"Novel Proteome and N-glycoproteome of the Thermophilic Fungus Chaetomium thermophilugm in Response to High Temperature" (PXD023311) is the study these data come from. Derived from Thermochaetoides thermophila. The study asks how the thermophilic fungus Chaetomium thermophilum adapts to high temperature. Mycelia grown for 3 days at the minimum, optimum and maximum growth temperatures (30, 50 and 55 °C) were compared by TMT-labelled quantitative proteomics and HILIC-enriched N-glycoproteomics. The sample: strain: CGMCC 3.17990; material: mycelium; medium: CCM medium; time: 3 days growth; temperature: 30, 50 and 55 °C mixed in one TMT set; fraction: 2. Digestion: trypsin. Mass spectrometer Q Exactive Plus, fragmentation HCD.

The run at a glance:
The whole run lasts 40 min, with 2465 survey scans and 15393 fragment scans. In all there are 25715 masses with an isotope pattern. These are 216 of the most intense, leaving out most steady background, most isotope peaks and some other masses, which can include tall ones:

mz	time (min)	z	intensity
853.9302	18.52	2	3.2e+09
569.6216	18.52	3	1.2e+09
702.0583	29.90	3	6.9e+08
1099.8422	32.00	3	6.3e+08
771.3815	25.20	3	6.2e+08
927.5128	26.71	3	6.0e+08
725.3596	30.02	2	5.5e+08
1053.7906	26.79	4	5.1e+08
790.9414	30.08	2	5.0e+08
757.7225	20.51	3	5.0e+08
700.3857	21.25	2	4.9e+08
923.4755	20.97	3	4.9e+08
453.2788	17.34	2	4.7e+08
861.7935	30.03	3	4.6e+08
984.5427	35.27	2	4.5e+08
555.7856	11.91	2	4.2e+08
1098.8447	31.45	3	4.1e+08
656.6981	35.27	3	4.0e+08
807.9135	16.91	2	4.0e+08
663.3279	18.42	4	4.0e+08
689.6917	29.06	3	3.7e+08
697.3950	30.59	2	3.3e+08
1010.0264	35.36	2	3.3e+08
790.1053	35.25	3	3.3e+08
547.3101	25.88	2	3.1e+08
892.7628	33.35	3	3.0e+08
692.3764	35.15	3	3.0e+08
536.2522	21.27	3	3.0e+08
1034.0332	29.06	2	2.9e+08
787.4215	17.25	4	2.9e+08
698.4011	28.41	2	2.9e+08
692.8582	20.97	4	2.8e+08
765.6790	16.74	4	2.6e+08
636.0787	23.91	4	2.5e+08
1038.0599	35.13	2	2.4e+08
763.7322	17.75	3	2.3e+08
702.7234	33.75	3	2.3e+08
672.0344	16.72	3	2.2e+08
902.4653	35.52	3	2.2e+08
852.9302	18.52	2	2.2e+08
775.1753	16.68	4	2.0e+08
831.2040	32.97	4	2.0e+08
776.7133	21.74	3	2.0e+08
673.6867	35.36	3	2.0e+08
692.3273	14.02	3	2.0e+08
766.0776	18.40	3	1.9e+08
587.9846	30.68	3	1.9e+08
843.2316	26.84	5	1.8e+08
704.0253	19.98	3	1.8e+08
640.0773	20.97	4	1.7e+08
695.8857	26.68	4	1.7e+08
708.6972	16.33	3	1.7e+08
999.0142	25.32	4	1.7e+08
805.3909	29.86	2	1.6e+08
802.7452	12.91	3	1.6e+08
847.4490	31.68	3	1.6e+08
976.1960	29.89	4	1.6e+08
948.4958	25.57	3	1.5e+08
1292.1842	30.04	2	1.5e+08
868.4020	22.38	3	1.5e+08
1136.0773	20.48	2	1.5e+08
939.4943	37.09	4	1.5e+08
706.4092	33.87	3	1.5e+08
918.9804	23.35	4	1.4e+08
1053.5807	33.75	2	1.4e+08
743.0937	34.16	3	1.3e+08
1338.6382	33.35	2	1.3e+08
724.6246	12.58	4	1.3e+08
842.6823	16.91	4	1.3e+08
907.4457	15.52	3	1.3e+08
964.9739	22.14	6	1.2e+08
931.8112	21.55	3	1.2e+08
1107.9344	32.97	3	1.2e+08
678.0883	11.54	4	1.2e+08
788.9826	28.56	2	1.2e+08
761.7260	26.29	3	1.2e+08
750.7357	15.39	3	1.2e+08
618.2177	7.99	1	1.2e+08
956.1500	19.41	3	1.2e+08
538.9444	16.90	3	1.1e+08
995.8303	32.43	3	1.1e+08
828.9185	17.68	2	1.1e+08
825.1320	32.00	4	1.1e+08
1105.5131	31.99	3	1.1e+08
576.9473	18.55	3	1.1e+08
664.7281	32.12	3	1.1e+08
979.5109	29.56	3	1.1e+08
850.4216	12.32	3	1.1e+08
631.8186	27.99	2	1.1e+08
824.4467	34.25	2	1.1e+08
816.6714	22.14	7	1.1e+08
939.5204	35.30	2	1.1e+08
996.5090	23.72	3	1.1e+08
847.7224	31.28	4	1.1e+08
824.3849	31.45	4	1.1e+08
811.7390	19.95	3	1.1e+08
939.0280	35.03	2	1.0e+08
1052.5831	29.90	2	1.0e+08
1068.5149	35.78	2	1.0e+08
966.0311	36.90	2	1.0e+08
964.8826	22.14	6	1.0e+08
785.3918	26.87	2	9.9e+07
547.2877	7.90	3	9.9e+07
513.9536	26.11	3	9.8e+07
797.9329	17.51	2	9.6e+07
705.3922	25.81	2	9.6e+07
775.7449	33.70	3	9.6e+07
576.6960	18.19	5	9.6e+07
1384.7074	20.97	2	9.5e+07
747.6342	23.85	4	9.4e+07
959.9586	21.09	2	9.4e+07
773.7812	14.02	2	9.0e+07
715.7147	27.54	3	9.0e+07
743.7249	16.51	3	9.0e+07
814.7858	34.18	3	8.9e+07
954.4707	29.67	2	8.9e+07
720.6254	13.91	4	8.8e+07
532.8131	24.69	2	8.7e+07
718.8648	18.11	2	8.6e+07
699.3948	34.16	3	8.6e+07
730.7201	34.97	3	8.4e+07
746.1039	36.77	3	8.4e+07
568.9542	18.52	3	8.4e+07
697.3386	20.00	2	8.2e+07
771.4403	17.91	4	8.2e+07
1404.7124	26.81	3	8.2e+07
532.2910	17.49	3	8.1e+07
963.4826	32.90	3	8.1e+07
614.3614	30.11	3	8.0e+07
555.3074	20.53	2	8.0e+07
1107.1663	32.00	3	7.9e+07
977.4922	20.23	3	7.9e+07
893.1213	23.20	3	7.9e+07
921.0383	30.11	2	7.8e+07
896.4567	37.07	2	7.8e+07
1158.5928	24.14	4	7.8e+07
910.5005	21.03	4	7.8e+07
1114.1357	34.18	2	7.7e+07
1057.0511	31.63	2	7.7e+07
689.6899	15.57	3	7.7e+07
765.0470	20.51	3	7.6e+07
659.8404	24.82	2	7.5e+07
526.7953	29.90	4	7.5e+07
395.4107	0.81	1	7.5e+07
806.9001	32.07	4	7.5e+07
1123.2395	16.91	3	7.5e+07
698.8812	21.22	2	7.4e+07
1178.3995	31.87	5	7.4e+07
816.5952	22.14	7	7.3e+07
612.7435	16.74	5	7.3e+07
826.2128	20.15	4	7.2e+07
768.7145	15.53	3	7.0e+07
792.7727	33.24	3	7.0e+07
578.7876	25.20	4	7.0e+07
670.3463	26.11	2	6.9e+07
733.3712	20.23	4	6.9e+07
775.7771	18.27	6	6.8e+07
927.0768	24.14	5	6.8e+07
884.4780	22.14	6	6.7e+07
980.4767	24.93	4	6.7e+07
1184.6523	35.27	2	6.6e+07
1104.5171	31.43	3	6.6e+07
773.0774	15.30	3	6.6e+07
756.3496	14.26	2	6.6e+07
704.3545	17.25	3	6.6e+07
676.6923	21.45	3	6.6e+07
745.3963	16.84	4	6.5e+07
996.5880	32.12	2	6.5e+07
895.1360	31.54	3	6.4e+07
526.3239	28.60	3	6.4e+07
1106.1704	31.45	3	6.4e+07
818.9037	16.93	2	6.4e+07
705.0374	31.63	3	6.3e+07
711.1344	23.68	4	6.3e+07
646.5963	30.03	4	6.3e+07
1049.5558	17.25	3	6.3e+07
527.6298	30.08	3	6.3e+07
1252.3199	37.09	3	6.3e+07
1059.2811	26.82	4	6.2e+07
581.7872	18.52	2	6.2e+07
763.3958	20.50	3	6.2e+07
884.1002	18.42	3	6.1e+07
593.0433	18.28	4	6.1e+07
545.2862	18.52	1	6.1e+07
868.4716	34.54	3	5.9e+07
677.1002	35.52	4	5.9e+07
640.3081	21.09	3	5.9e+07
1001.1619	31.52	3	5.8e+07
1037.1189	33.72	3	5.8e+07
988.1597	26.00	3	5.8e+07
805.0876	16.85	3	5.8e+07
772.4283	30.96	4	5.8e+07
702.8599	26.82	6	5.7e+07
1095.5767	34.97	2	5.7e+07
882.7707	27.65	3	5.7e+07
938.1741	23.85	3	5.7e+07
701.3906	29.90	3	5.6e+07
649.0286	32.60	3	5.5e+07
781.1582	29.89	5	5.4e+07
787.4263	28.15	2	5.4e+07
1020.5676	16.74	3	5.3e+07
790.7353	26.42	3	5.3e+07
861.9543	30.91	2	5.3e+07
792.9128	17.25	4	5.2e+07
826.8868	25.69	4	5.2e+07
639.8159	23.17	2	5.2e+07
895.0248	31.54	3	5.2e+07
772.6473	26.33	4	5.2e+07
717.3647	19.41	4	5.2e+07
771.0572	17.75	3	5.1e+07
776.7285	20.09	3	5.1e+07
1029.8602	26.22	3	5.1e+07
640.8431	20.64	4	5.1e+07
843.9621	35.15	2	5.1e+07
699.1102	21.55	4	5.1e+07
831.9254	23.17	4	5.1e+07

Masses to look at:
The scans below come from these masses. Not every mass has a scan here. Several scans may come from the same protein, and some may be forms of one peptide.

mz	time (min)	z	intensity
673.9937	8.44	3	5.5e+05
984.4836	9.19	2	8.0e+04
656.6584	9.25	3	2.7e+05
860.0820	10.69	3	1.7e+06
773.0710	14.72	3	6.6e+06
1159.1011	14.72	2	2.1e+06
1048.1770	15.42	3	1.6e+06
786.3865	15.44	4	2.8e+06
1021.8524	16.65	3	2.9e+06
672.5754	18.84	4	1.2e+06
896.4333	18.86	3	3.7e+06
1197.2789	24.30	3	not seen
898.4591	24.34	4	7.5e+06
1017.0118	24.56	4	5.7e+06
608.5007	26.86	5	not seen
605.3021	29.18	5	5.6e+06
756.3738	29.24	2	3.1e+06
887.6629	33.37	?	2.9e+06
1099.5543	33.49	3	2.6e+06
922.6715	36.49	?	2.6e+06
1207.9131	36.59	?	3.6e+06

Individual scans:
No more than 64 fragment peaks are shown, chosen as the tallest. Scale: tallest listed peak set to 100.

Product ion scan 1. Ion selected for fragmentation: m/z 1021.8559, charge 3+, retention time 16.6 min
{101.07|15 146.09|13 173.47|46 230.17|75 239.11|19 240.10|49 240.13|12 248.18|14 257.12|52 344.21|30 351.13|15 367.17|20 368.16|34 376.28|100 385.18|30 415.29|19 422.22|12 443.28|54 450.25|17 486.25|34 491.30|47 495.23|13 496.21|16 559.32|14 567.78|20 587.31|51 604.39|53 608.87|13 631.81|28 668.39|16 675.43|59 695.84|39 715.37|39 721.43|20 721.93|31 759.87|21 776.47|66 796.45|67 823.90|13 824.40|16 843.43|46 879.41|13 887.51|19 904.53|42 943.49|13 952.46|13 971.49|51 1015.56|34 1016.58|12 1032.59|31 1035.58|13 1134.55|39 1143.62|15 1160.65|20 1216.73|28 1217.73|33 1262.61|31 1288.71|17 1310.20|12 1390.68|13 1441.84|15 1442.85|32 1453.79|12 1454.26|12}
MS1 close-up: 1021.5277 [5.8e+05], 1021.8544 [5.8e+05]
Proposed sequence: (+229.16)-GYHQQQYQQQQQQQQQTALDK(+229.16) via the M+1 peak
Match probability: 95%
Fragment ions: 376.28 (y1); 230.17 (whole tag); 776.47 (y5); 675.43 (y4); 604.39 (y3); 257.12 (internal QQ); 971.49 (b6); 587.31 (b3); 491.30 (y2); 843.43 (b5); 904.53 (y6); 715.37 (b4); 695.84 (b9++); 1134.55 (b7); 486.25 (b6++); 1015.56 (y7-NH3); 1262.61 (b8); 1032.59 (y7); 385.18 (internal QQQ); 631.81 (b8++); 759.87 (b10++); 567.78 (b7++); 1160.65 (y8); 887.51 (y6-NH3); 1288.71 (y9); 450.25 (b2); 824.40 (b11++ isotope); 1143.62 (y8-NH3); 101.07 (immonium Q); 559.32 (a3); 943.49 (a6); 823.90 (b11++); 879.41 (b12-NH3++); 1390.68 (b9); 422.22 (b5++)

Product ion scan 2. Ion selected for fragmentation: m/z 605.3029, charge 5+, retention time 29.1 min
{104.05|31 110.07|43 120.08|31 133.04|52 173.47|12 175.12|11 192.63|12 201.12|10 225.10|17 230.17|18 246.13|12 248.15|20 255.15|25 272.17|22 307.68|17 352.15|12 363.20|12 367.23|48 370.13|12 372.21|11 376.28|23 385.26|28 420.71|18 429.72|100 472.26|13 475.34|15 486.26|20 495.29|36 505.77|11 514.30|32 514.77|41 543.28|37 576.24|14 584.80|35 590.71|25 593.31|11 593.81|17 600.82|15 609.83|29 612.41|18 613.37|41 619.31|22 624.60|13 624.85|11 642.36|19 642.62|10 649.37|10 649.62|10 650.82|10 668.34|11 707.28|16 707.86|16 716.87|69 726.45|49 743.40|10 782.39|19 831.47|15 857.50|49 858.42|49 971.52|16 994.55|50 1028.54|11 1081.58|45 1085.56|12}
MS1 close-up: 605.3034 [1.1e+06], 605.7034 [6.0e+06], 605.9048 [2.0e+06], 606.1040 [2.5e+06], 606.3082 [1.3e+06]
Proposed sequence: (+229.16)-HQFTDLGGTC(+57.02)LMPN(+0.98)HSHMLVELPR via the M+2 peak
Match probability: 55%
Could also be: (+229.16)-HQFTDLGGTC(+57.02)LMPNHSHMLVELPR via the M+3 peak, 30%
A deamidated peptide is hard to tell from a heavier isotope of the unmodified one.
Fragment ions, assuming the first: 429.72 (b5++); 133.04 (immonium C(cam)); 994.55 (y8); 858.42 (b5); 726.45 (y6); 857.50 (y7); 367.23 (b1); 1081.58 (y9); 110.07 (immonium H); 514.77 (b7++); 613.37 (y5); 543.28 (b8++); 495.29 (b2); 584.80 (b9-H2O++); 514.30 (y4); 104.05 (immonium M); 120.08 (immonium F); 609.83 (y10++); 385.26 (y3); 255.15 (y2-NH3); 272.17 (y2); 486.26 (b6++); 248.15 (b2++); 642.36 (b3); 230.17 (whole tag); 420.71 (b5-H2O++); 225.10 (internal HS); 593.81 (b9++); 971.52 (b6); 600.82 (y10-H2O++); 363.20 (b4-H2O++); 1085.56 (b8); 505.77 (b7-H2O++); 175.12 (y1); 372.21 (b4++); 1028.54 (b7); 743.40 (b4)

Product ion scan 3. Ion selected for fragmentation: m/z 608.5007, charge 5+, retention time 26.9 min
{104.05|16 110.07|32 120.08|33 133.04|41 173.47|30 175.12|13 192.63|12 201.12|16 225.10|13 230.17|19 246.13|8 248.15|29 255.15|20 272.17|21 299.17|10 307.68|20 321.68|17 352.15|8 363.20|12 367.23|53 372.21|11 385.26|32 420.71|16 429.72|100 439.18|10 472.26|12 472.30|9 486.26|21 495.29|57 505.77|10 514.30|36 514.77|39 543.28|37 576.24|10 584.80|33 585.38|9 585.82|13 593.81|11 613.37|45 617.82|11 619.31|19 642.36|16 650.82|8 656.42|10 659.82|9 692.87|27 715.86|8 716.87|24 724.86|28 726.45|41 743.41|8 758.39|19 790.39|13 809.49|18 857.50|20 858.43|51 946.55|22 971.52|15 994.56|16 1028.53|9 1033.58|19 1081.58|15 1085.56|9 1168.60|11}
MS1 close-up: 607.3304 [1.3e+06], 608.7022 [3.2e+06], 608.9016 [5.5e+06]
Proposed sequence: (+229.16)-HQFTDLGGTC(+57.02)LM(+15.99)PNHSHMLVELPR via the M+3 peak
Match probability: 95%
Fragment ions: 429.72 (b5++); 495.29 (b2); 367.23 (b1); 858.43 (b5); 613.37 (y5); 133.04 (immonium C(cam)); 726.45 (y6); 514.77 (b7++); 543.28 (b8++); 514.30 (y4); 584.80 (b9-H2O++); 120.08 (immonium F); 110.07 (immonium H); 385.26 (y3); 248.15 (b2++); 486.26 (b6++); 272.17 (y2); 857.50 (y7); 255.15 (y2-NH3); 230.17 (whole tag); 321.68 (b3++); 642.36 (b3); 994.56 (y8); 104.05 (immonium M); 420.71 (b5-H2O++); 971.52 (b6); 1081.58 (y9); 175.12 (y1); 225.10 (internal HS); 363.20 (b4-H2O++); 1168.60 (b9-H2O); 593.81 (b9++); 372.21 (b4++); 505.77 (b7-H2O++); 1085.56 (b8); 1028.53 (b7); 743.41 (b4)

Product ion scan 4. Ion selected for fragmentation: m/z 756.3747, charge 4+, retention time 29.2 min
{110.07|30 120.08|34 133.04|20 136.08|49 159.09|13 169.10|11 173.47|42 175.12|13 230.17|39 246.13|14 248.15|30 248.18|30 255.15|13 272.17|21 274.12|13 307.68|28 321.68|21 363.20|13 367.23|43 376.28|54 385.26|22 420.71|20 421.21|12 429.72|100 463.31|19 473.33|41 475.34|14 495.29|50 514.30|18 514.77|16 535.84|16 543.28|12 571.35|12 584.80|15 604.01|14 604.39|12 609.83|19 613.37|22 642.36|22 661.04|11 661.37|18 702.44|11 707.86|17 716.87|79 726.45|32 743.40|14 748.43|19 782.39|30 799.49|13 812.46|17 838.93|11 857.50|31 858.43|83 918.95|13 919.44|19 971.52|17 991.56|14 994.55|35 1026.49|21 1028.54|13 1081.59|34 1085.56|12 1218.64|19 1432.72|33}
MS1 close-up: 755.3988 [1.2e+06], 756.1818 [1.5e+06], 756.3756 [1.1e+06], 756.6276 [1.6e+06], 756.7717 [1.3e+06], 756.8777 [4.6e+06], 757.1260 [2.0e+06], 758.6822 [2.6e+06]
Proposed sequence: (+229.16)-HQFTDLGGTC(+57.02)LMPN(+0.98)HSHMLVELPR via the M+2 peak
Match probability: 80%
Could also be: (+229.16)-HQFTDLGGTC(+57.02)LMPNHSHMLVELPR via the M+3 peak, 10%
A deamidated peptide is hard to tell from a heavier isotope of the unmodified one.
Fragment ions, assuming the first: 429.72 (b5++); 858.43 (b5); 495.29 (b2); 367.23 (b1); 230.17 (whole tag); 994.55 (y8); 120.08 (immonium F); 1081.59 (y9); 726.45 (y6); 857.50 (y7); 110.07 (immonium H); 248.15 (b2++); 385.26 (y3); 642.36 (b3); 613.37 (y5); 321.68 (b3++); 272.17 (y2); 420.71 (b5-H2O++); 133.04 (immonium C(cam)); 609.83 (y10++); 1218.64 (y10); 514.30 (y4); 971.52 (b6); 514.77 (b7++); 584.80 (b9-H2O++); 246.13 (internal C(+57.02)L-CO); 743.40 (b4); 274.12 (internal C(+57.02)L); 255.15 (y2-NH3); 363.20 (b4-H2O++); 175.12 (y1); 1028.54 (b7); 421.21 (b5-NH3++); 543.28 (b8++); 1085.56 (b8)

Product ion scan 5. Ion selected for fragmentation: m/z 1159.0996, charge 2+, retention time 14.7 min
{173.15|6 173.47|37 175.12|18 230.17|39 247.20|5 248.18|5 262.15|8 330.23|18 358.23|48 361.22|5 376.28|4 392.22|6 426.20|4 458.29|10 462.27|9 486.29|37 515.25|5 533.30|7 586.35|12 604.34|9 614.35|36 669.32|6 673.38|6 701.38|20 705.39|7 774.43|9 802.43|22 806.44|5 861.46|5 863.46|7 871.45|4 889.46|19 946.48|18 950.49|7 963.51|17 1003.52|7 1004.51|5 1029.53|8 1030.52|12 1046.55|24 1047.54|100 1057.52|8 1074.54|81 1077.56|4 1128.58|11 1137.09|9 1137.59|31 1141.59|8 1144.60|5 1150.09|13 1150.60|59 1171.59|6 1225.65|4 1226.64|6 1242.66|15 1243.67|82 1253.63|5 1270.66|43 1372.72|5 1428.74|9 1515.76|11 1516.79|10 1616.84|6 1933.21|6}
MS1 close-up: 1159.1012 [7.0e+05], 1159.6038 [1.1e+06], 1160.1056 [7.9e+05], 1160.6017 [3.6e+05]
Proposed sequence: (+229.16)-QQQSTSGQPVPSGTTAATVSR
Match probability: 99%
Fragment ions: 1047.54 (y11); 1243.67 (y13); 1074.54 (b8); 1150.60 (precursor-NH3++); 358.23 (b1); 1270.66 (b10); 230.17 (whole tag); 486.29 (b2); 614.35 (b3); 1046.55 (a8); 802.43 (b5); 701.38 (b4); 889.46 (b6); 946.48 (b7); 330.23 (a1); 175.12 (y1); 1242.66 (a10); 1150.09 (precursor-H2O++); 586.35 (a3); 1030.52 (y11-NH3); 458.29 (a2); 774.43 (a5); 1428.74 (y15); 604.34 (y6); 462.27 (y4); 1029.53 (y11-H2O); 262.15 (y2); 950.49 (y10); 533.30 (y5); 863.46 (y9); 705.39 (y7); 1226.64 (y13-NH3); 1616.84 (y17); 1171.59 (b9); 673.38 (a4); 515.25 (internal PSGTTA); 1253.63 (b10-NH3); 361.22 (y3); 861.46 (a6); 806.44 (y8); 871.45 (b6-H2O); 1225.65 (y13-H2O)

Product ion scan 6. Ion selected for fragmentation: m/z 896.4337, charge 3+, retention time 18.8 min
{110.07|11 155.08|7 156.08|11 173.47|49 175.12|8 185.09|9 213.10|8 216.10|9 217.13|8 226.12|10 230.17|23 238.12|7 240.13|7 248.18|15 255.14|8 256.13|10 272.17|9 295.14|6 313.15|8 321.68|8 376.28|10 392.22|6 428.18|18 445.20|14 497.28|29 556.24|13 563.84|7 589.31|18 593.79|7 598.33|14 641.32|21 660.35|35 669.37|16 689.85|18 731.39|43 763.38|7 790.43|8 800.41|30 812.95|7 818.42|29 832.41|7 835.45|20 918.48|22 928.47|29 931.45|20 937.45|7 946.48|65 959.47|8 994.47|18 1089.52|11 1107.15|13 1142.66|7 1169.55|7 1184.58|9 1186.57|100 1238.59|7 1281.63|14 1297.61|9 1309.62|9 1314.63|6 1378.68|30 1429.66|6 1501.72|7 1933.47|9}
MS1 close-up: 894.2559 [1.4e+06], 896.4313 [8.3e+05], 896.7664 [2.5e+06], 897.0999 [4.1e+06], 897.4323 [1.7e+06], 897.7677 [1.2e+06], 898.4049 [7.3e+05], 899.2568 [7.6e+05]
Proposed sequence: (+229.16)-NASSAASQPSQDQPGTMMATPQPR
Match probability: 99%
Fragment ions: 1186.57 (y11); 946.48 (b8); 731.39 (b6); 660.35 (b5); 800.41 (y7); 497.28 (y4); 928.47 (b8-H2O); 818.42 (b7); 230.17 (whole tag); 918.48 (a8); 931.45 (y8); 428.18 (internal PSQD); 589.31 (b4); 669.37 (y6); 598.33 (y5); 556.24 (internal PSQDQ); 1089.52 (y10); 256.13 (internal PGT); 226.12 (internal QP); 272.17 (y2); 185.09 (internal PS); 1297.61 (y12-NH3); 216.10 (internal SQ); 255.14 (y2-NH3); 313.15 (internal SQP); 175.12 (y1); 790.43 (a7); 1501.72 (b13); 593.79 (y11++); 155.08 (internal PG); 1169.55 (y11-NH3); 238.12 (internal PGT-H2O); 1314.63 (y12); 295.14 (internal SQP-H2O); 1429.66 (y13)

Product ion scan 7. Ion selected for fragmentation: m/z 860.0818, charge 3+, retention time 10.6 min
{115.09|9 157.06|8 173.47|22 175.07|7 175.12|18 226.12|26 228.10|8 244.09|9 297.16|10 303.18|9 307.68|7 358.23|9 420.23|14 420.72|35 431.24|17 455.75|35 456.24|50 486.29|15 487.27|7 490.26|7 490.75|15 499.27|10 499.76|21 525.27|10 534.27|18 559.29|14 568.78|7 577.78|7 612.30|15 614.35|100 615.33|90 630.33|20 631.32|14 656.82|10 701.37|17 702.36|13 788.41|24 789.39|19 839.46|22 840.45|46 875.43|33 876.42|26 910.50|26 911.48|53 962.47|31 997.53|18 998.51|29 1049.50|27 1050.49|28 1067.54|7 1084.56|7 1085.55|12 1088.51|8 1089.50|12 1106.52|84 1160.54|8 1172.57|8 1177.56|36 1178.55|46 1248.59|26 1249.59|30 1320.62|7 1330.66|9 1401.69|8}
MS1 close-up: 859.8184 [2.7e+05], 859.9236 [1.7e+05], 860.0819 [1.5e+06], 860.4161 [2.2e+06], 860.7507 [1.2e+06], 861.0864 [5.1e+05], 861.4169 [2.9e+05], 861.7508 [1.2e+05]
Proposed sequence: (+229.16)-QQQPQ(+0.98)ASSSSAAAGSSSSAAQQQR
Match probability: 75%
Could also be: (+229.16)-QQQ(+0.98)PQASSSSAAAGSSSSAAQQQR, 10%
Too few site-determining ions to place the modification firmly.
Fragment ions, assuming the first: 614.35 (b3); 1106.52 (y11); 911.48 (b6); 1178.55 (y12 isotope); 840.45 (b5); 1177.56 (y12); 875.43 (y8); 962.47 (y9); 1249.59 (y13 isotope); 998.51 (b7); 1049.50 (y10); 226.12 (internal QP); 1248.59 (y13); 788.41 (y7); 630.33 (y5); 175.12 (y1); 701.37 (y6); 431.24 (y3); 486.29 (b2); 559.29 (y4); 1085.55 (b8); 1089.50 (y11-NH3); 303.18 (y2); 358.23 (b1); 1330.66 (b11); 157.06 (internal SS-H2O); 1401.69 (b12); 1088.51 (y11-H2O); 1160.54 (y12-NH3); 1172.57 (b9); 175.07 (internal SS); 1067.54 (b8-H2O)

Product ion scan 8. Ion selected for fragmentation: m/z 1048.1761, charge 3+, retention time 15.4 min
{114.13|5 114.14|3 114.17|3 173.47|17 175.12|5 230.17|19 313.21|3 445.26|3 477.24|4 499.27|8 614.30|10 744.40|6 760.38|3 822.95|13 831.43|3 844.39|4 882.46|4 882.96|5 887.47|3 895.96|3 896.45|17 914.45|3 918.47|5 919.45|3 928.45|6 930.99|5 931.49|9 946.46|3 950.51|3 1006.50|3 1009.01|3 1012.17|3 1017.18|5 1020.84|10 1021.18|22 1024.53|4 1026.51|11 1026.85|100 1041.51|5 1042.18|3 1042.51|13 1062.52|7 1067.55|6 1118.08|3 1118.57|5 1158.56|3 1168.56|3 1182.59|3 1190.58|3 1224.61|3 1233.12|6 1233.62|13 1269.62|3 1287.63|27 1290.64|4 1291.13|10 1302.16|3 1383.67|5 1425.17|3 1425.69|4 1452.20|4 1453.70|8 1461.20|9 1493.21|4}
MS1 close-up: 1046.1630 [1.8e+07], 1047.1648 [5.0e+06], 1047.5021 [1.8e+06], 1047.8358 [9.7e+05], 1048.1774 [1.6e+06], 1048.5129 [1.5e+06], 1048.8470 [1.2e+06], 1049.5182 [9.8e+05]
Proposed sequence: (+229.16)-M(+15.99)ADDTETSSVSEK(+229.16)PQGSSSPAVGSASR
Match probability: 99%
Fragment ions: 1026.85 (precursor-CH4SO+++); 1287.63 (y14); 230.17 (whole tag); 1233.62 (y23++ isotope); 1042.51 (precursor-NH3+++); 822.95 (y15++); 614.30 (b4-CH4SO); 1291.13 (y24++ isotope); 931.49 (y17++ isotope); 499.27 (b3-CH4SO); 1062.52 (y12); 928.45 (b13++); 1233.12 (y23++); 744.40 (y8); 1067.55 (y20++); 1383.67 (y26++); 1118.57 (y21++ isotope); 175.12 (y1); 930.99 (y17++); 918.47 (y10); 477.24 (y5); 1290.64 (y24++); 844.39 (b6-CH4SO); 1042.18 (precursor-H2O+++); 1182.59 (y22++); 1118.08 (y21++); 1190.58 (y13); 831.43 (y9); 919.45 (b13-H2O++); 1224.61 (y23-NH3++); 1269.62 (y14-H2O); 887.47 (y16++)

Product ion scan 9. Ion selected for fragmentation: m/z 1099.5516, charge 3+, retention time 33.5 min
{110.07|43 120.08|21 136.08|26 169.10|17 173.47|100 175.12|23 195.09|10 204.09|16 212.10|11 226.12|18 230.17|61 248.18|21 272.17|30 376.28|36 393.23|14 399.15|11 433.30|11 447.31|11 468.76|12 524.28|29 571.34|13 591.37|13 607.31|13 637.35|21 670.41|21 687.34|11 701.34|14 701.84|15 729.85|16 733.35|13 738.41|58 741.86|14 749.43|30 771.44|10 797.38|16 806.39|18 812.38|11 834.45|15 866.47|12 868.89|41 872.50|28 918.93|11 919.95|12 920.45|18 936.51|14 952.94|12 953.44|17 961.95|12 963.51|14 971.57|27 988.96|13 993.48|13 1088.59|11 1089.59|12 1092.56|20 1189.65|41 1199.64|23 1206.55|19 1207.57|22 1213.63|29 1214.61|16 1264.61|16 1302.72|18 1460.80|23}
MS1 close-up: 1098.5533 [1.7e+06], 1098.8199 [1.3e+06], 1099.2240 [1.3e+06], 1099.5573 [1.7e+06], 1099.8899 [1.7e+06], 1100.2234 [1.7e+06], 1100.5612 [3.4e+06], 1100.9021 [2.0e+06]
Proposed sequence: (+229.16)-NGVAVHEYNPGDELNFLGYLN(+0.98)GTGTGK(+229.16) via the M+1 peak
Match probability: 55%
Could also be: (+229.16)-NGVAVHEYNPGDELN(+0.98)FLGYLN(+0.98)GTGTGK(+229.16), 10%
A deamidated peptide is hard to tell from a heavier isotope of the unmodified one.
Fragment ions, assuming the first: 230.17 (whole tag); 110.07 (immonium H); 376.28 (y1); 749.43 (y6); 1213.63 (b9); 136.08 (immonium Y); 670.41 (b5); 120.08 (immonium F); 920.45 (b15++ isotope); 806.39 (b13++); 797.38 (b13-H2O++); 834.45 (y14-NH3++); 741.86 (b12++); 936.51 (b7); 571.34 (b4); 993.48 (b16++); 607.31 (b9++); 733.35 (b12-NH3++); 591.37 (y4); 468.76 (b7++); 919.95 (b15++); 433.30 (y2); 399.15 (internal PGDE)

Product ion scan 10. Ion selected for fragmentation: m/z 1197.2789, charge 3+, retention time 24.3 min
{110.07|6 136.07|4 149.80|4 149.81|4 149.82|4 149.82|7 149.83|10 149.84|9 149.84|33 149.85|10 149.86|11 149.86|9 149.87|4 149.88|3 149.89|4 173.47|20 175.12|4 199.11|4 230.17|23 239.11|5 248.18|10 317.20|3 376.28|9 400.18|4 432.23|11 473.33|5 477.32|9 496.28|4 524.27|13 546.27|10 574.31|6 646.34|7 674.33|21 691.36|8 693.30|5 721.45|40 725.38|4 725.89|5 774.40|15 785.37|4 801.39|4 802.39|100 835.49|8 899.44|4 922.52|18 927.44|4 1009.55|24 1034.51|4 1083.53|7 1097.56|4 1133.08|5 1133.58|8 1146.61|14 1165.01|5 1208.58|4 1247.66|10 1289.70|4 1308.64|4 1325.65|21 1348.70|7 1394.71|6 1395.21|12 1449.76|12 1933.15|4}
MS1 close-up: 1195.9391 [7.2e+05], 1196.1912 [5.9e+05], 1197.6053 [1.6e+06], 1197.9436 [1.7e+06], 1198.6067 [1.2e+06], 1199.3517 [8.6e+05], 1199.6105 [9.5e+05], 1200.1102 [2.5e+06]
Proposed sequence: (+229.16)-SDNQQPPSIEPTSNTTTITTTHSSNPFTK(+229.16)
Match probability: 99%
Fragment ions: 802.39 (b5); 721.45 (y4); 1009.55 (y7); 230.17 (whole tag); 674.33 (b4); 1325.65 (b10); 922.52 (y6); 774.40 (a5); 1146.61 (y8); 524.27 (internal PPSIE); 1395.21 (y24++ isotope); 1449.76 (y11); 432.23 (b2); 1247.66 (y9); 546.27 (b3); 376.28 (y1); 477.32 (y2); 835.49 (y5); 1133.58 (y19++ isotope); 646.34 (a4); 1348.70 (y10); 1083.53 (b8); 1394.71 (y24++); 110.07 (immonium H); 1133.08 (y19++); 725.89 (y11++ isotope); 239.11 (internal TH); 899.44 (b6); 400.18 (internal PTSN); 725.38 (y11++); 199.11 (internal PT); 785.37 (b5-NH3); 496.28 (y7-H2O++); 317.20 (b1)

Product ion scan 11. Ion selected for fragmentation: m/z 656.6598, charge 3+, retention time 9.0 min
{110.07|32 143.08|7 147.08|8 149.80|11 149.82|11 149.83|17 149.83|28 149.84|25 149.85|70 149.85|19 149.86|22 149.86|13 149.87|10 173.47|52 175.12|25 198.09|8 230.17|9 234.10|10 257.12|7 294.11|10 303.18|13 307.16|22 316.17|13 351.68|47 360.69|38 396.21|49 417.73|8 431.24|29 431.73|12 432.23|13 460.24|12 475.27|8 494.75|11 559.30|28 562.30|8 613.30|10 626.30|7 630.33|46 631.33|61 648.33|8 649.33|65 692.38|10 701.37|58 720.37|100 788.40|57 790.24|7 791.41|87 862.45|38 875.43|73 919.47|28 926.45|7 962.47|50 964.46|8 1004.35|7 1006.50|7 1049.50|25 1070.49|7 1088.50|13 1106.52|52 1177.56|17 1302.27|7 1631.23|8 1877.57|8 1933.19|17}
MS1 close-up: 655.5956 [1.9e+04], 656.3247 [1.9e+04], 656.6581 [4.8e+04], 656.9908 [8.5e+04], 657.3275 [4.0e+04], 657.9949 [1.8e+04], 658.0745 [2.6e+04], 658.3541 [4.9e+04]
Proposed sequence: (+229.16)-ASSSSAAAGSSSSAAQQQR
Match probability: 99%
Fragment ions: 720.37 (b6); 791.41 (b7); 875.43 (y8); 649.33 (b5); 631.33 (b5-H2O); 701.37 (y6); 788.40 (y7); 1106.52 (y11); 962.47 (y9); 630.33 (y5); 862.45 (b8); 431.24 (y3); 919.47 (b9); 559.30 (y4); 1049.50 (y10); 175.12 (y1); 1177.56 (y12); 303.18 (y2); 1088.50 (y11-H2O); 692.38 (a6); 613.30 (y5-NH3); 230.17 (whole tag); 475.27 (b3); 562.30 (b4); 257.12 (internal QQ); 1006.50 (b10); 143.08 (internal AA)

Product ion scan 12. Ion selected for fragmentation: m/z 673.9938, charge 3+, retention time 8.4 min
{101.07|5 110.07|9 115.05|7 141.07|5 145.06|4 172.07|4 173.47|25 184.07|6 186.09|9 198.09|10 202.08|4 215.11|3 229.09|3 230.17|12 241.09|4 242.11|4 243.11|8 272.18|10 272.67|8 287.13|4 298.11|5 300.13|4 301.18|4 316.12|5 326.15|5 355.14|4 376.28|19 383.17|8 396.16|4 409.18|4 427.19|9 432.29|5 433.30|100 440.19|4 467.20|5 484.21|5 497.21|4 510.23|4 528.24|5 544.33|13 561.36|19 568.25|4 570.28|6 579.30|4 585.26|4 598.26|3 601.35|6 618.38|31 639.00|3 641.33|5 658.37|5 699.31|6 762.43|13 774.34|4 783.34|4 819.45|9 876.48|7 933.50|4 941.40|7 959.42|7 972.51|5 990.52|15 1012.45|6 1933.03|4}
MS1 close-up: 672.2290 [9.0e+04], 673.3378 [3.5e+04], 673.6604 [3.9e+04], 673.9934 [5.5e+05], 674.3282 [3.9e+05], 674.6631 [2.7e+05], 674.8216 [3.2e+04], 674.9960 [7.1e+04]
Proposed sequence: GTGAGTTGGGGAGGAGGGGSGGQGK(+229.16)
Match probability: 99%
Fragment ions: 433.30 (y2); 618.38 (y4); 376.28 (y1); 561.36 (y3); 990.52 (y10); 544.33 (y3-NH3); 762.43 (y6); 230.17 (whole tag); 198.09 (b3-H2O); 427.19 (b6-H2O); 819.45 (y7); 186.09 (internal GQ); 272.67 (y3-NH3++); 243.11 (internal GGQ); 876.48 (y8); 115.05 (internal GG); 959.42 (b14); 941.40 (b14-H2O); 601.35 (y4-NH3); 184.07 (internal GGS-H2O); 1012.45 (b15-H2O); 699.31 (b10-H2O); 528.24 (b7-H2O); 141.07 (b2-H2O); 658.37 (y5-NH3); 326.15 (b5-H2O); 101.07 (immonium Q); 972.51 (y10-H2O); 933.50 (y9); 579.30 (y13-H2O++); 301.18 (y4-NH3++); 202.08 (internal GGS); 585.26 (b8-H2O); 145.06 (internal GS); 287.13 (b4); 300.13 (internal GGQG); 172.07 (internal GGG); 774.34 (b11); 229.09 (internal GGGG)

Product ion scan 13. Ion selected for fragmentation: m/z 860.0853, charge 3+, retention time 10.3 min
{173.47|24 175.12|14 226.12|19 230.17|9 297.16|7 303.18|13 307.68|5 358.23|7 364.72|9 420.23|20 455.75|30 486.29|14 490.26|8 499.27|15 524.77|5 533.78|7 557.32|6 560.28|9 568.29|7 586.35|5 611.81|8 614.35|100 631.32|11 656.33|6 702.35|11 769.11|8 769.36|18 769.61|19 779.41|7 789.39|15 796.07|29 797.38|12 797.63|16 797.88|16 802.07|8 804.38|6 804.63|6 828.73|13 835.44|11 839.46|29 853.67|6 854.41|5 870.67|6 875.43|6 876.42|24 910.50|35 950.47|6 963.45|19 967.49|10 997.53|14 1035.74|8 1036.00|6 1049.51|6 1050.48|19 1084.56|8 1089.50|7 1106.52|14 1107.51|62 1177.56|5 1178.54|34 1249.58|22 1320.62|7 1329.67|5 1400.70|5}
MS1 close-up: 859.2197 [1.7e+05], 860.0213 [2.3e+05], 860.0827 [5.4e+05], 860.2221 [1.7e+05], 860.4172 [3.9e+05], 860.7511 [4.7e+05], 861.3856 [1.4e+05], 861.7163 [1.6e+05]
Proposed sequence: (+229.16)-QQQPQASSSSAAAGSSSSAAQQ(+0.98)QR
Match probability: 70%
Could also be: (+229.16)-QQQPQASSSSAAAGSSSSAAQ(+0.98)QQR, 25%; (+229.16)-QQQPQASSSSAAAGSSSSAAQQQ(+0.98)R, 5%
Too few site-determining ions to place the modification firmly.
Fragment ions, assuming the first: 614.35 (b3); 1107.51 (y11); 910.50 (b6); 1178.54 (y12); 839.46 (b5); 876.42 (y8); 1249.58 (y13); 1050.48 (y10); 226.12 (internal QP); 963.45 (y9); 789.39 (y7); 486.29 (b2); 997.53 (b7); 175.12 (y1); 303.18 (y2); 702.35 (y6); 631.32 (y5); 560.28 (y4); 230.17 (whole tag); 1084.56 (b8); 358.23 (b1); 1320.62 (y14); 1089.50 (y11-H2O); 297.16 (internal PQA); 854.41 (precursor-NH3+++); 1400.70 (b12); 586.35 (a3); 1329.67 (b11)

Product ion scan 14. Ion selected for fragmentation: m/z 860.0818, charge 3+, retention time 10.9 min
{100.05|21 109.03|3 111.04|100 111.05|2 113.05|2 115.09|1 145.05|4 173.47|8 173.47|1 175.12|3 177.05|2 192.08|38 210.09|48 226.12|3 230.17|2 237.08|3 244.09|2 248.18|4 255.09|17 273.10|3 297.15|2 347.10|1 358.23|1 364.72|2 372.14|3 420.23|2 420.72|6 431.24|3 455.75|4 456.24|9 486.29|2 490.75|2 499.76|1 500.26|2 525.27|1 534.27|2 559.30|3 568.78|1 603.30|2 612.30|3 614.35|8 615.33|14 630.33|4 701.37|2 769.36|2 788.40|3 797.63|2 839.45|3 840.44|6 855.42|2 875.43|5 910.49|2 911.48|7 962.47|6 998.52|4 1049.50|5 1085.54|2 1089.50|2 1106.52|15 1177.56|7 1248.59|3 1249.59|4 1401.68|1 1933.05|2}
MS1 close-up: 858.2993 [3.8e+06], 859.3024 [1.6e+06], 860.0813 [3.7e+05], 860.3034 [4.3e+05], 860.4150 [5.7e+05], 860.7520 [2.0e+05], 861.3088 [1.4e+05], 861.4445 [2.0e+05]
Relative to scan 11, the neutral mass is about 610.27 Da heavier. Recurring here: that scan's y5, y6, y7, y8, y9, y10, y11 and y12. Moved by the same mass: scan 11's b3 to 1085.54 (b8 here), b7 to 1401.68 (b12 here).
Proposed sequence: (+229.16)-QQQ(+0.98)PQASSSSAAAGSSSSAAQQQR
Match probability: 60%
Could also be: (+229.16)-QQQPQ(+0.98)ASSSSAAAGSSSSAAQQQR, 35%
Too few site-determining ions to place the modification firmly.
Fragment ions, assuming the first: 1106.52 (y11); 615.33 (b3); 1177.56 (y12); 911.48 (b6); 840.44 (b5); 962.47 (y9); 1049.50 (y10); 875.43 (y8); 1249.59 (y13 isotope); 630.33 (y5); 998.52 (b7); 1248.59 (y13); 788.40 (y7); 175.12 (y1); 431.24 (y3); 559.30 (y4); 486.29 (b2); 1085.54 (b8); 1089.50 (y11-NH3); 297.15 (internal PQA); 701.37 (y6); 230.17 (whole tag); 1401.68 (b12); 358.23 (b1)

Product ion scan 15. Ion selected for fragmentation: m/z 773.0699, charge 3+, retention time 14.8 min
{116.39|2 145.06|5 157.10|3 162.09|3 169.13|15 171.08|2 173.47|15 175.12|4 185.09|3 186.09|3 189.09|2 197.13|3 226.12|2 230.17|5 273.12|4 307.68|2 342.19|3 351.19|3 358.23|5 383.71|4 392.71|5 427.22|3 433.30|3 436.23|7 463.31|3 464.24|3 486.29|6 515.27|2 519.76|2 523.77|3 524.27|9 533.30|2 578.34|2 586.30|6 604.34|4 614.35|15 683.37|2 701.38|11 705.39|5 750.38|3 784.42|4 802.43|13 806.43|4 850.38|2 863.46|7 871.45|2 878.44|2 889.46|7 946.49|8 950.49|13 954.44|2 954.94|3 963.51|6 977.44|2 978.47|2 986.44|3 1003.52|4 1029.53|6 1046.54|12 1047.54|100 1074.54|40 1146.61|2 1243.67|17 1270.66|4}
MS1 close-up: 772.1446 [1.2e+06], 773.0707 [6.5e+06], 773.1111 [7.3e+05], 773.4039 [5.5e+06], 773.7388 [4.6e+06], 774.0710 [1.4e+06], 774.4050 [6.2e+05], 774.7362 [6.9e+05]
Same neutral mass as scan 5, in a different charge state and at about the same time. The peaks in common include that scan's y5, y6, y7, y8, y9, y10, y11 and y13.
Proposed sequence: (+229.16)-QQQSTSGQPVPSGTTAATVSR
Match probability: 99%
Fragment ions: 1047.54 (y11); 1074.54 (b8); 1243.67 (y13); 169.13 (internal PV-CO); 614.35 (b3); 802.43 (b5); 950.49 (y10); 1046.54 (a8); 701.38 (b4); 524.27 (y11++); 946.49 (b7); 863.46 (y9); 889.46 (b6); 486.29 (b2); 1029.53 (y11-H2O); 705.39 (y7); 230.17 (whole tag); 358.23 (b1); 145.06 (internal SG); 273.12 (internal SGQ); 784.42 (b5-H2O); 604.34 (y6); 175.12 (y1); 1270.66 (b10); 806.43 (y8); 186.09 (internal GQ); 185.09 (internal PS); 197.13 (internal PV); 157.10 (internal PS-CO); 1146.61 (y12); 171.08 (internal ST-H2O); 683.37 (b4-H2O); 533.30 (y5); 189.09 (internal ST); 515.27 (y11-H2O++); 871.45 (b6-H2O); 226.12 (internal QP)

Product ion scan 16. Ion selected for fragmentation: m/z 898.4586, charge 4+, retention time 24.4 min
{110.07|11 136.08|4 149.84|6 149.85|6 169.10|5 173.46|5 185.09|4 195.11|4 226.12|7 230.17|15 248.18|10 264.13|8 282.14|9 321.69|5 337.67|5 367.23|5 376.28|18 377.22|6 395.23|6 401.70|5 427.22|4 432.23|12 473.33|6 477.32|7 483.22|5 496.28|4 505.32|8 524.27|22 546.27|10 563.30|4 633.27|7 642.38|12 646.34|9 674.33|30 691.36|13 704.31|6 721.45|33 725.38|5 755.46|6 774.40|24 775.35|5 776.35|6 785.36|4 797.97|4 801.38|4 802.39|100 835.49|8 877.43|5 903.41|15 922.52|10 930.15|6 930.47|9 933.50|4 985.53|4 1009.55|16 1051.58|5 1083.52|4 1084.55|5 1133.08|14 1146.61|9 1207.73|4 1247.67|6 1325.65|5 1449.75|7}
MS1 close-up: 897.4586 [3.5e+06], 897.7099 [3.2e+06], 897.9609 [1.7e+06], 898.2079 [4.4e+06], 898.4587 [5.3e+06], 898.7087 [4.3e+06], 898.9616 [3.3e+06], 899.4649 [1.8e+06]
Proposed sequence: (+229.16)-SDNQQPPSIEPTSNTTTITTTHSSNPFTK(+229.16) via the M+1 peak
Match probability: 99%
Fragment ions: 802.39 (b5); 721.45 (y4); 674.33 (b4); 774.40 (a5); 524.27 (internal PPSIE); 376.28 (y1); 1009.55 (y7); 230.17 (whole tag); 1133.08 (y19++); 432.23 (b2); 110.07 (immonium H); 922.52 (y6); 546.27 (b3); 646.34 (a4); 1146.61 (y8); 282.14 (internal PPS); 264.13 (internal PPS-H2O); 835.49 (y5); 477.32 (y2); 226.12 (internal QP); 1449.75 (y11); 930.15 (y24+++); 1247.67 (y9); 395.23 (internal PPSI); 725.38 (y11++); 1325.65 (b10); 1084.55 (y18++); 496.28 (y7-H2O++); 1083.52 (b8); 785.36 (b5-NH3); 185.09 (internal PS); 195.11 (internal PP); 427.22 (internal PSIE); 933.50 (y15++)

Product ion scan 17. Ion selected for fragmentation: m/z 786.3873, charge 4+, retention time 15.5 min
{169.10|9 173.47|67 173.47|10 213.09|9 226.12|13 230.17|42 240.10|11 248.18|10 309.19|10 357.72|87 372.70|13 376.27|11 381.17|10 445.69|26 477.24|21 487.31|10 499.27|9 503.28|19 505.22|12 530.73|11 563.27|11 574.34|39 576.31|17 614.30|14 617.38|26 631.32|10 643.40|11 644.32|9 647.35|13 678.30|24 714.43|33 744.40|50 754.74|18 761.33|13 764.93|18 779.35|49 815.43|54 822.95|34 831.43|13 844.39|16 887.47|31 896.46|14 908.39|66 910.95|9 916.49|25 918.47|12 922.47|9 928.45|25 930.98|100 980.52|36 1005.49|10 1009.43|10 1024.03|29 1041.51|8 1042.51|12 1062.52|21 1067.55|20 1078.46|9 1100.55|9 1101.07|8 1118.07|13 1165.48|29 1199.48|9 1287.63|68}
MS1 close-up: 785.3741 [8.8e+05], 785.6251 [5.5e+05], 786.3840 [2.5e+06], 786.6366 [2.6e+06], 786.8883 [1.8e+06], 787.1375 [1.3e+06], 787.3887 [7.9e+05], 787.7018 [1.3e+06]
The same neutral mass as scan 8, at another charge and at about the same time. Recurring here: scan 8's y10, y12, y14, y15++, y16++, y17++, y20++ and y21++.
Proposed sequence: (+229.16)-M(+15.99)ADDTETSSVSEK(+229.16)PQGSSSPAVGSASR
Match probability: 99%
Fragment ions: 930.98 (y17++); 1287.63 (y14); 908.39 (b6); 744.40 (y8); 779.35 (b5); 230.17 (whole tag); 574.34 (internal SEK(+229.16)); 980.52 (y18++); 822.95 (y15++); 887.47 (y16++); 1165.48 (b9-H2O); 1024.03 (y19++); 928.45 (b13++); 678.30 (b4); 477.24 (y5); 1062.52 (y12); 1067.55 (y20++); 576.31 (y6); 844.39 (b6-CH4SO); 614.30 (b4-CH4SO); 761.33 (b5-H2O); 831.43 (y9); 1118.07 (y21++); 372.70 (y8++); 226.12 (internal PQ); 647.35 (y7); 918.47 (y10); 563.27 (b3); 487.31 (internal EK(+229.16)); 1009.43 (b7); 1005.49 (y11); 169.10 (internal PA); 922.47 (y17-NH3++); 644.32 (y14++); 499.27 (b3-CH4SO); 1078.46 (b8-H2O)

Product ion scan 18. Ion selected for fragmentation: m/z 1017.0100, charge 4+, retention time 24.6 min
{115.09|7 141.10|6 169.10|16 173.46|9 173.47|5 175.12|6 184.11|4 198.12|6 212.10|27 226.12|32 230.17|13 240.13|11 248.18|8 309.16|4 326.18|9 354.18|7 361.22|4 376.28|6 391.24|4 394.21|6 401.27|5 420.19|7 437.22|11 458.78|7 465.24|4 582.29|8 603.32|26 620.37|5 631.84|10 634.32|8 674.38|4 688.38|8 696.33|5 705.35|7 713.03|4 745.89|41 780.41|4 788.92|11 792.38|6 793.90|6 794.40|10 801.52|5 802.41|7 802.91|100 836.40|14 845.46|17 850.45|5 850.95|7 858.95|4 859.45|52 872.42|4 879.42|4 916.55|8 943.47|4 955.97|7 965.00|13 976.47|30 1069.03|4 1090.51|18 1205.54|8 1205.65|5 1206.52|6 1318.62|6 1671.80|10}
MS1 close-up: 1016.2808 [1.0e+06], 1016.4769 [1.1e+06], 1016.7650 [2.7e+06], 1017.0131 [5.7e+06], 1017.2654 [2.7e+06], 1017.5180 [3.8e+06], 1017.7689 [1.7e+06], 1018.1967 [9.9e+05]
Proposed sequence: (+229.16)-K(+229.16)VDDSSN(+0.98)GIDNIPNPQPAAPGAQLDNPSSAGSEVSR via the M+1 peak
Match probability: 80%
Could also be: (+229.16)-K(+229.16)VDDSSN(+0.98)GIDNIPNPQ(+0.98)PAAPGAQLDNPSSAGSEVSR, 5%
A deamidated peptide is hard to tell from a heavier isotope of the unmodified one.
Fragment ions, assuming the first: 802.91 (b11++); 859.45 (b12++); 745.89 (b10++); 226.12 (internal PQ); 976.47 (y10); 212.10 (internal PN); 603.32 (b7++); 1090.51 (y11); 169.10 (internal PA); 836.40 (y17++); 230.17 (whole tag); 965.00 (b14++); 240.13 (internal PAA); 437.22 (internal PNPQ); 631.84 (b8++); 794.40 (b11-NH3++); 1671.80 (y17); 916.55 (b4); 634.32 (y6); 1205.54 (y12); 582.29 (internal PGAQLD); 688.38 (b9++); 458.78 (b4++); 354.18 (internal PGAQ); 955.97 (y20++); 705.35 (y7); 850.95 (b12-NH3++); 394.21 (internal PQPA); 1318.62 (y13); 175.12 (y1); 792.38 (y8); 793.90 (b11-H2O++); 198.12 (internal PQ-CO); 141.10 (internal PA-CO); 401.27 (b3++); 850.45 (b12-H2O++); 801.52 (b3); 1205.65 (b7); 465.24 (internal PQPAA); 184.11 (internal PN-CO); 879.42 (y9); 361.22 (y3); 309.16 (internal PNP)

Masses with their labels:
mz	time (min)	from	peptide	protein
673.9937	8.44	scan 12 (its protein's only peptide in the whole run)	GTGAGTTGGGGAGGAGGGGSGGQGK(+229.16)	Uncharacterized protein (G0SC21) (rests on one peptide)
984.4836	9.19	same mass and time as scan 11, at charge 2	(+229.16)-ASSSSAAAGSSSSAAQQQR	Class E vacuolar protein-sorting machinery protein HSE1 (G0SAH4)
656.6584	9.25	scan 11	(+229.16)-ASSSSAAAGSSSSAAQQQR	Class E vacuolar protein-sorting machinery protein HSE1 (G0SAH4)
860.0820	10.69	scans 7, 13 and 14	(+229.16)-QQQPQ(+0.98)ASSSSAAAGSSSSAAQQQR (site uncertain)	Class E vacuolar protein-sorting machinery protein HSE1 (G0SAH4)
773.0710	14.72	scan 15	(+229.16)-QQQSTSGQPVPSGTTAATVSR	Class E vacuolar protein-sorting machinery protein HSE1 (G0SAH4)
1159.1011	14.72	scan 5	(+229.16)-QQQSTSGQPVPSGTTAATVSR	Class E vacuolar protein-sorting machinery protein HSE1 (G0SAH4)
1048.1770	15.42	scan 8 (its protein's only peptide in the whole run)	(+229.16)-M(+15.99)ADDTETSSVSEK(+229.16)PQGSSSPAVGSASR	Polyphosphoinositide phosphatase-like protein (G0S632) (rests on one peptide)
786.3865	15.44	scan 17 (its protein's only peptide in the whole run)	(+229.16)-M(+15.99)ADDTETSSVSEK(+229.16)PQGSSSPAVGSASR	Polyphosphoinositide phosphatase-like protein (G0S632) (rests on one peptide)
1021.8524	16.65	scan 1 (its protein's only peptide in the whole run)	(+229.16)-GYHQQQYQQQQQQQQQTALDK(+229.16) via the M+1 peak	Polyphosphoinositide phosphatase-like protein (G0S632) (rests on one peptide)
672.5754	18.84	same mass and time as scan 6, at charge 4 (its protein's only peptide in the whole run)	(+229.16)-NASSAASQPSQDQPGTMMATPQPR	Uncharacterized protein (G0SDL9) (rests on one peptide)
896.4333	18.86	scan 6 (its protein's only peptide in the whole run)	(+229.16)-NASSAASQPSQDQPGTMMATPQPR	Uncharacterized protein (G0SDL9) (rests on one peptide)
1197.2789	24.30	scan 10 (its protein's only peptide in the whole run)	(+229.16)-SDNQQPPSIEPTSNTTTITTTHSSNPFTK(+229.16)	Rhomboid family membrane protein (G0SGI7) (rests on one peptide)
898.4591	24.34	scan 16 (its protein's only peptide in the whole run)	(+229.16)-SDNQQPPSIEPTSNTTTITTTHSSNPFTK(+229.16) via the M+1 peak	Rhomboid family membrane protein (G0SGI7) (rests on one peptide)
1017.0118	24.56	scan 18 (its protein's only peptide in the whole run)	(+229.16)-K(+229.16)VDDSSN(+0.98)GIDNIPNPQPAAPGAQLDNPSSAGSEVSR via the M+1 peak (uncertain)	Septin-like protein (G0S572) (rests on one peptide)
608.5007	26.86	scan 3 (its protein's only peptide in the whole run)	(+229.16)-HQFTDLGGTC(+57.02)LM(+15.99)PNHSHMLVELPR via the M+3 peak	Pyrroloquinoline quinone-dependent pyranose dehydrogenase beta-propeller domain-containing protein (G0SEP0) (rests on one peptide)
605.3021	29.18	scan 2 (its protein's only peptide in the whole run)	(+229.16)-HQFTDLGGTC(+57.02)LMPN(+0.98)HSHMLVELPR via the M+2 peak (uncertain)	Pyrroloquinoline quinone-dependent pyranose dehydrogenase beta-propeller domain-containing protein (G0SEP0) (rests on one peptide)
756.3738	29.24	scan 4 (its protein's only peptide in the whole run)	(+229.16)-HQFTDLGGTC(+57.02)LMPN(+0.98)HSHMLVELPR via the M+2 peak (uncertain)	Pyrroloquinoline quinone-dependent pyranose dehydrogenase beta-propeller domain-containing protein (G0SEP0) (rests on one peptide)
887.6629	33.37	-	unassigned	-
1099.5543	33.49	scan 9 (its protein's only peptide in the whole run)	(+229.16)-NGVAVHEYNPGDELNFLGYLN(+0.98)GTGTGK(+229.16) via the M+1 peak (uncertain)	Pyrroloquinoline quinone-dependent pyranose dehydrogenase beta-propeller domain-containing protein (G0SEP0), if the peptide is right (rests on one peptide)
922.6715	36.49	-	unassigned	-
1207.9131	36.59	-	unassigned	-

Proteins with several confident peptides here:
- Scans 1, 8 and 17: 2 peptides of Polyphosphoinositide phosphatase-like protein (CTHT_0034000, G0S632, Chaetomium thermophilum). These scans cover residues 912-938 and 997-1017 of its 1164 residues.
- Scans 5, 7, 11, 13, 14 and 15: 3 peptides of Class E vacuolar protein-sorting machinery protein HSE1 (CTHT_0042300, G0SAH4, Chaetomium thermophilum). These scans cover residues 186-230 of its 696 residues.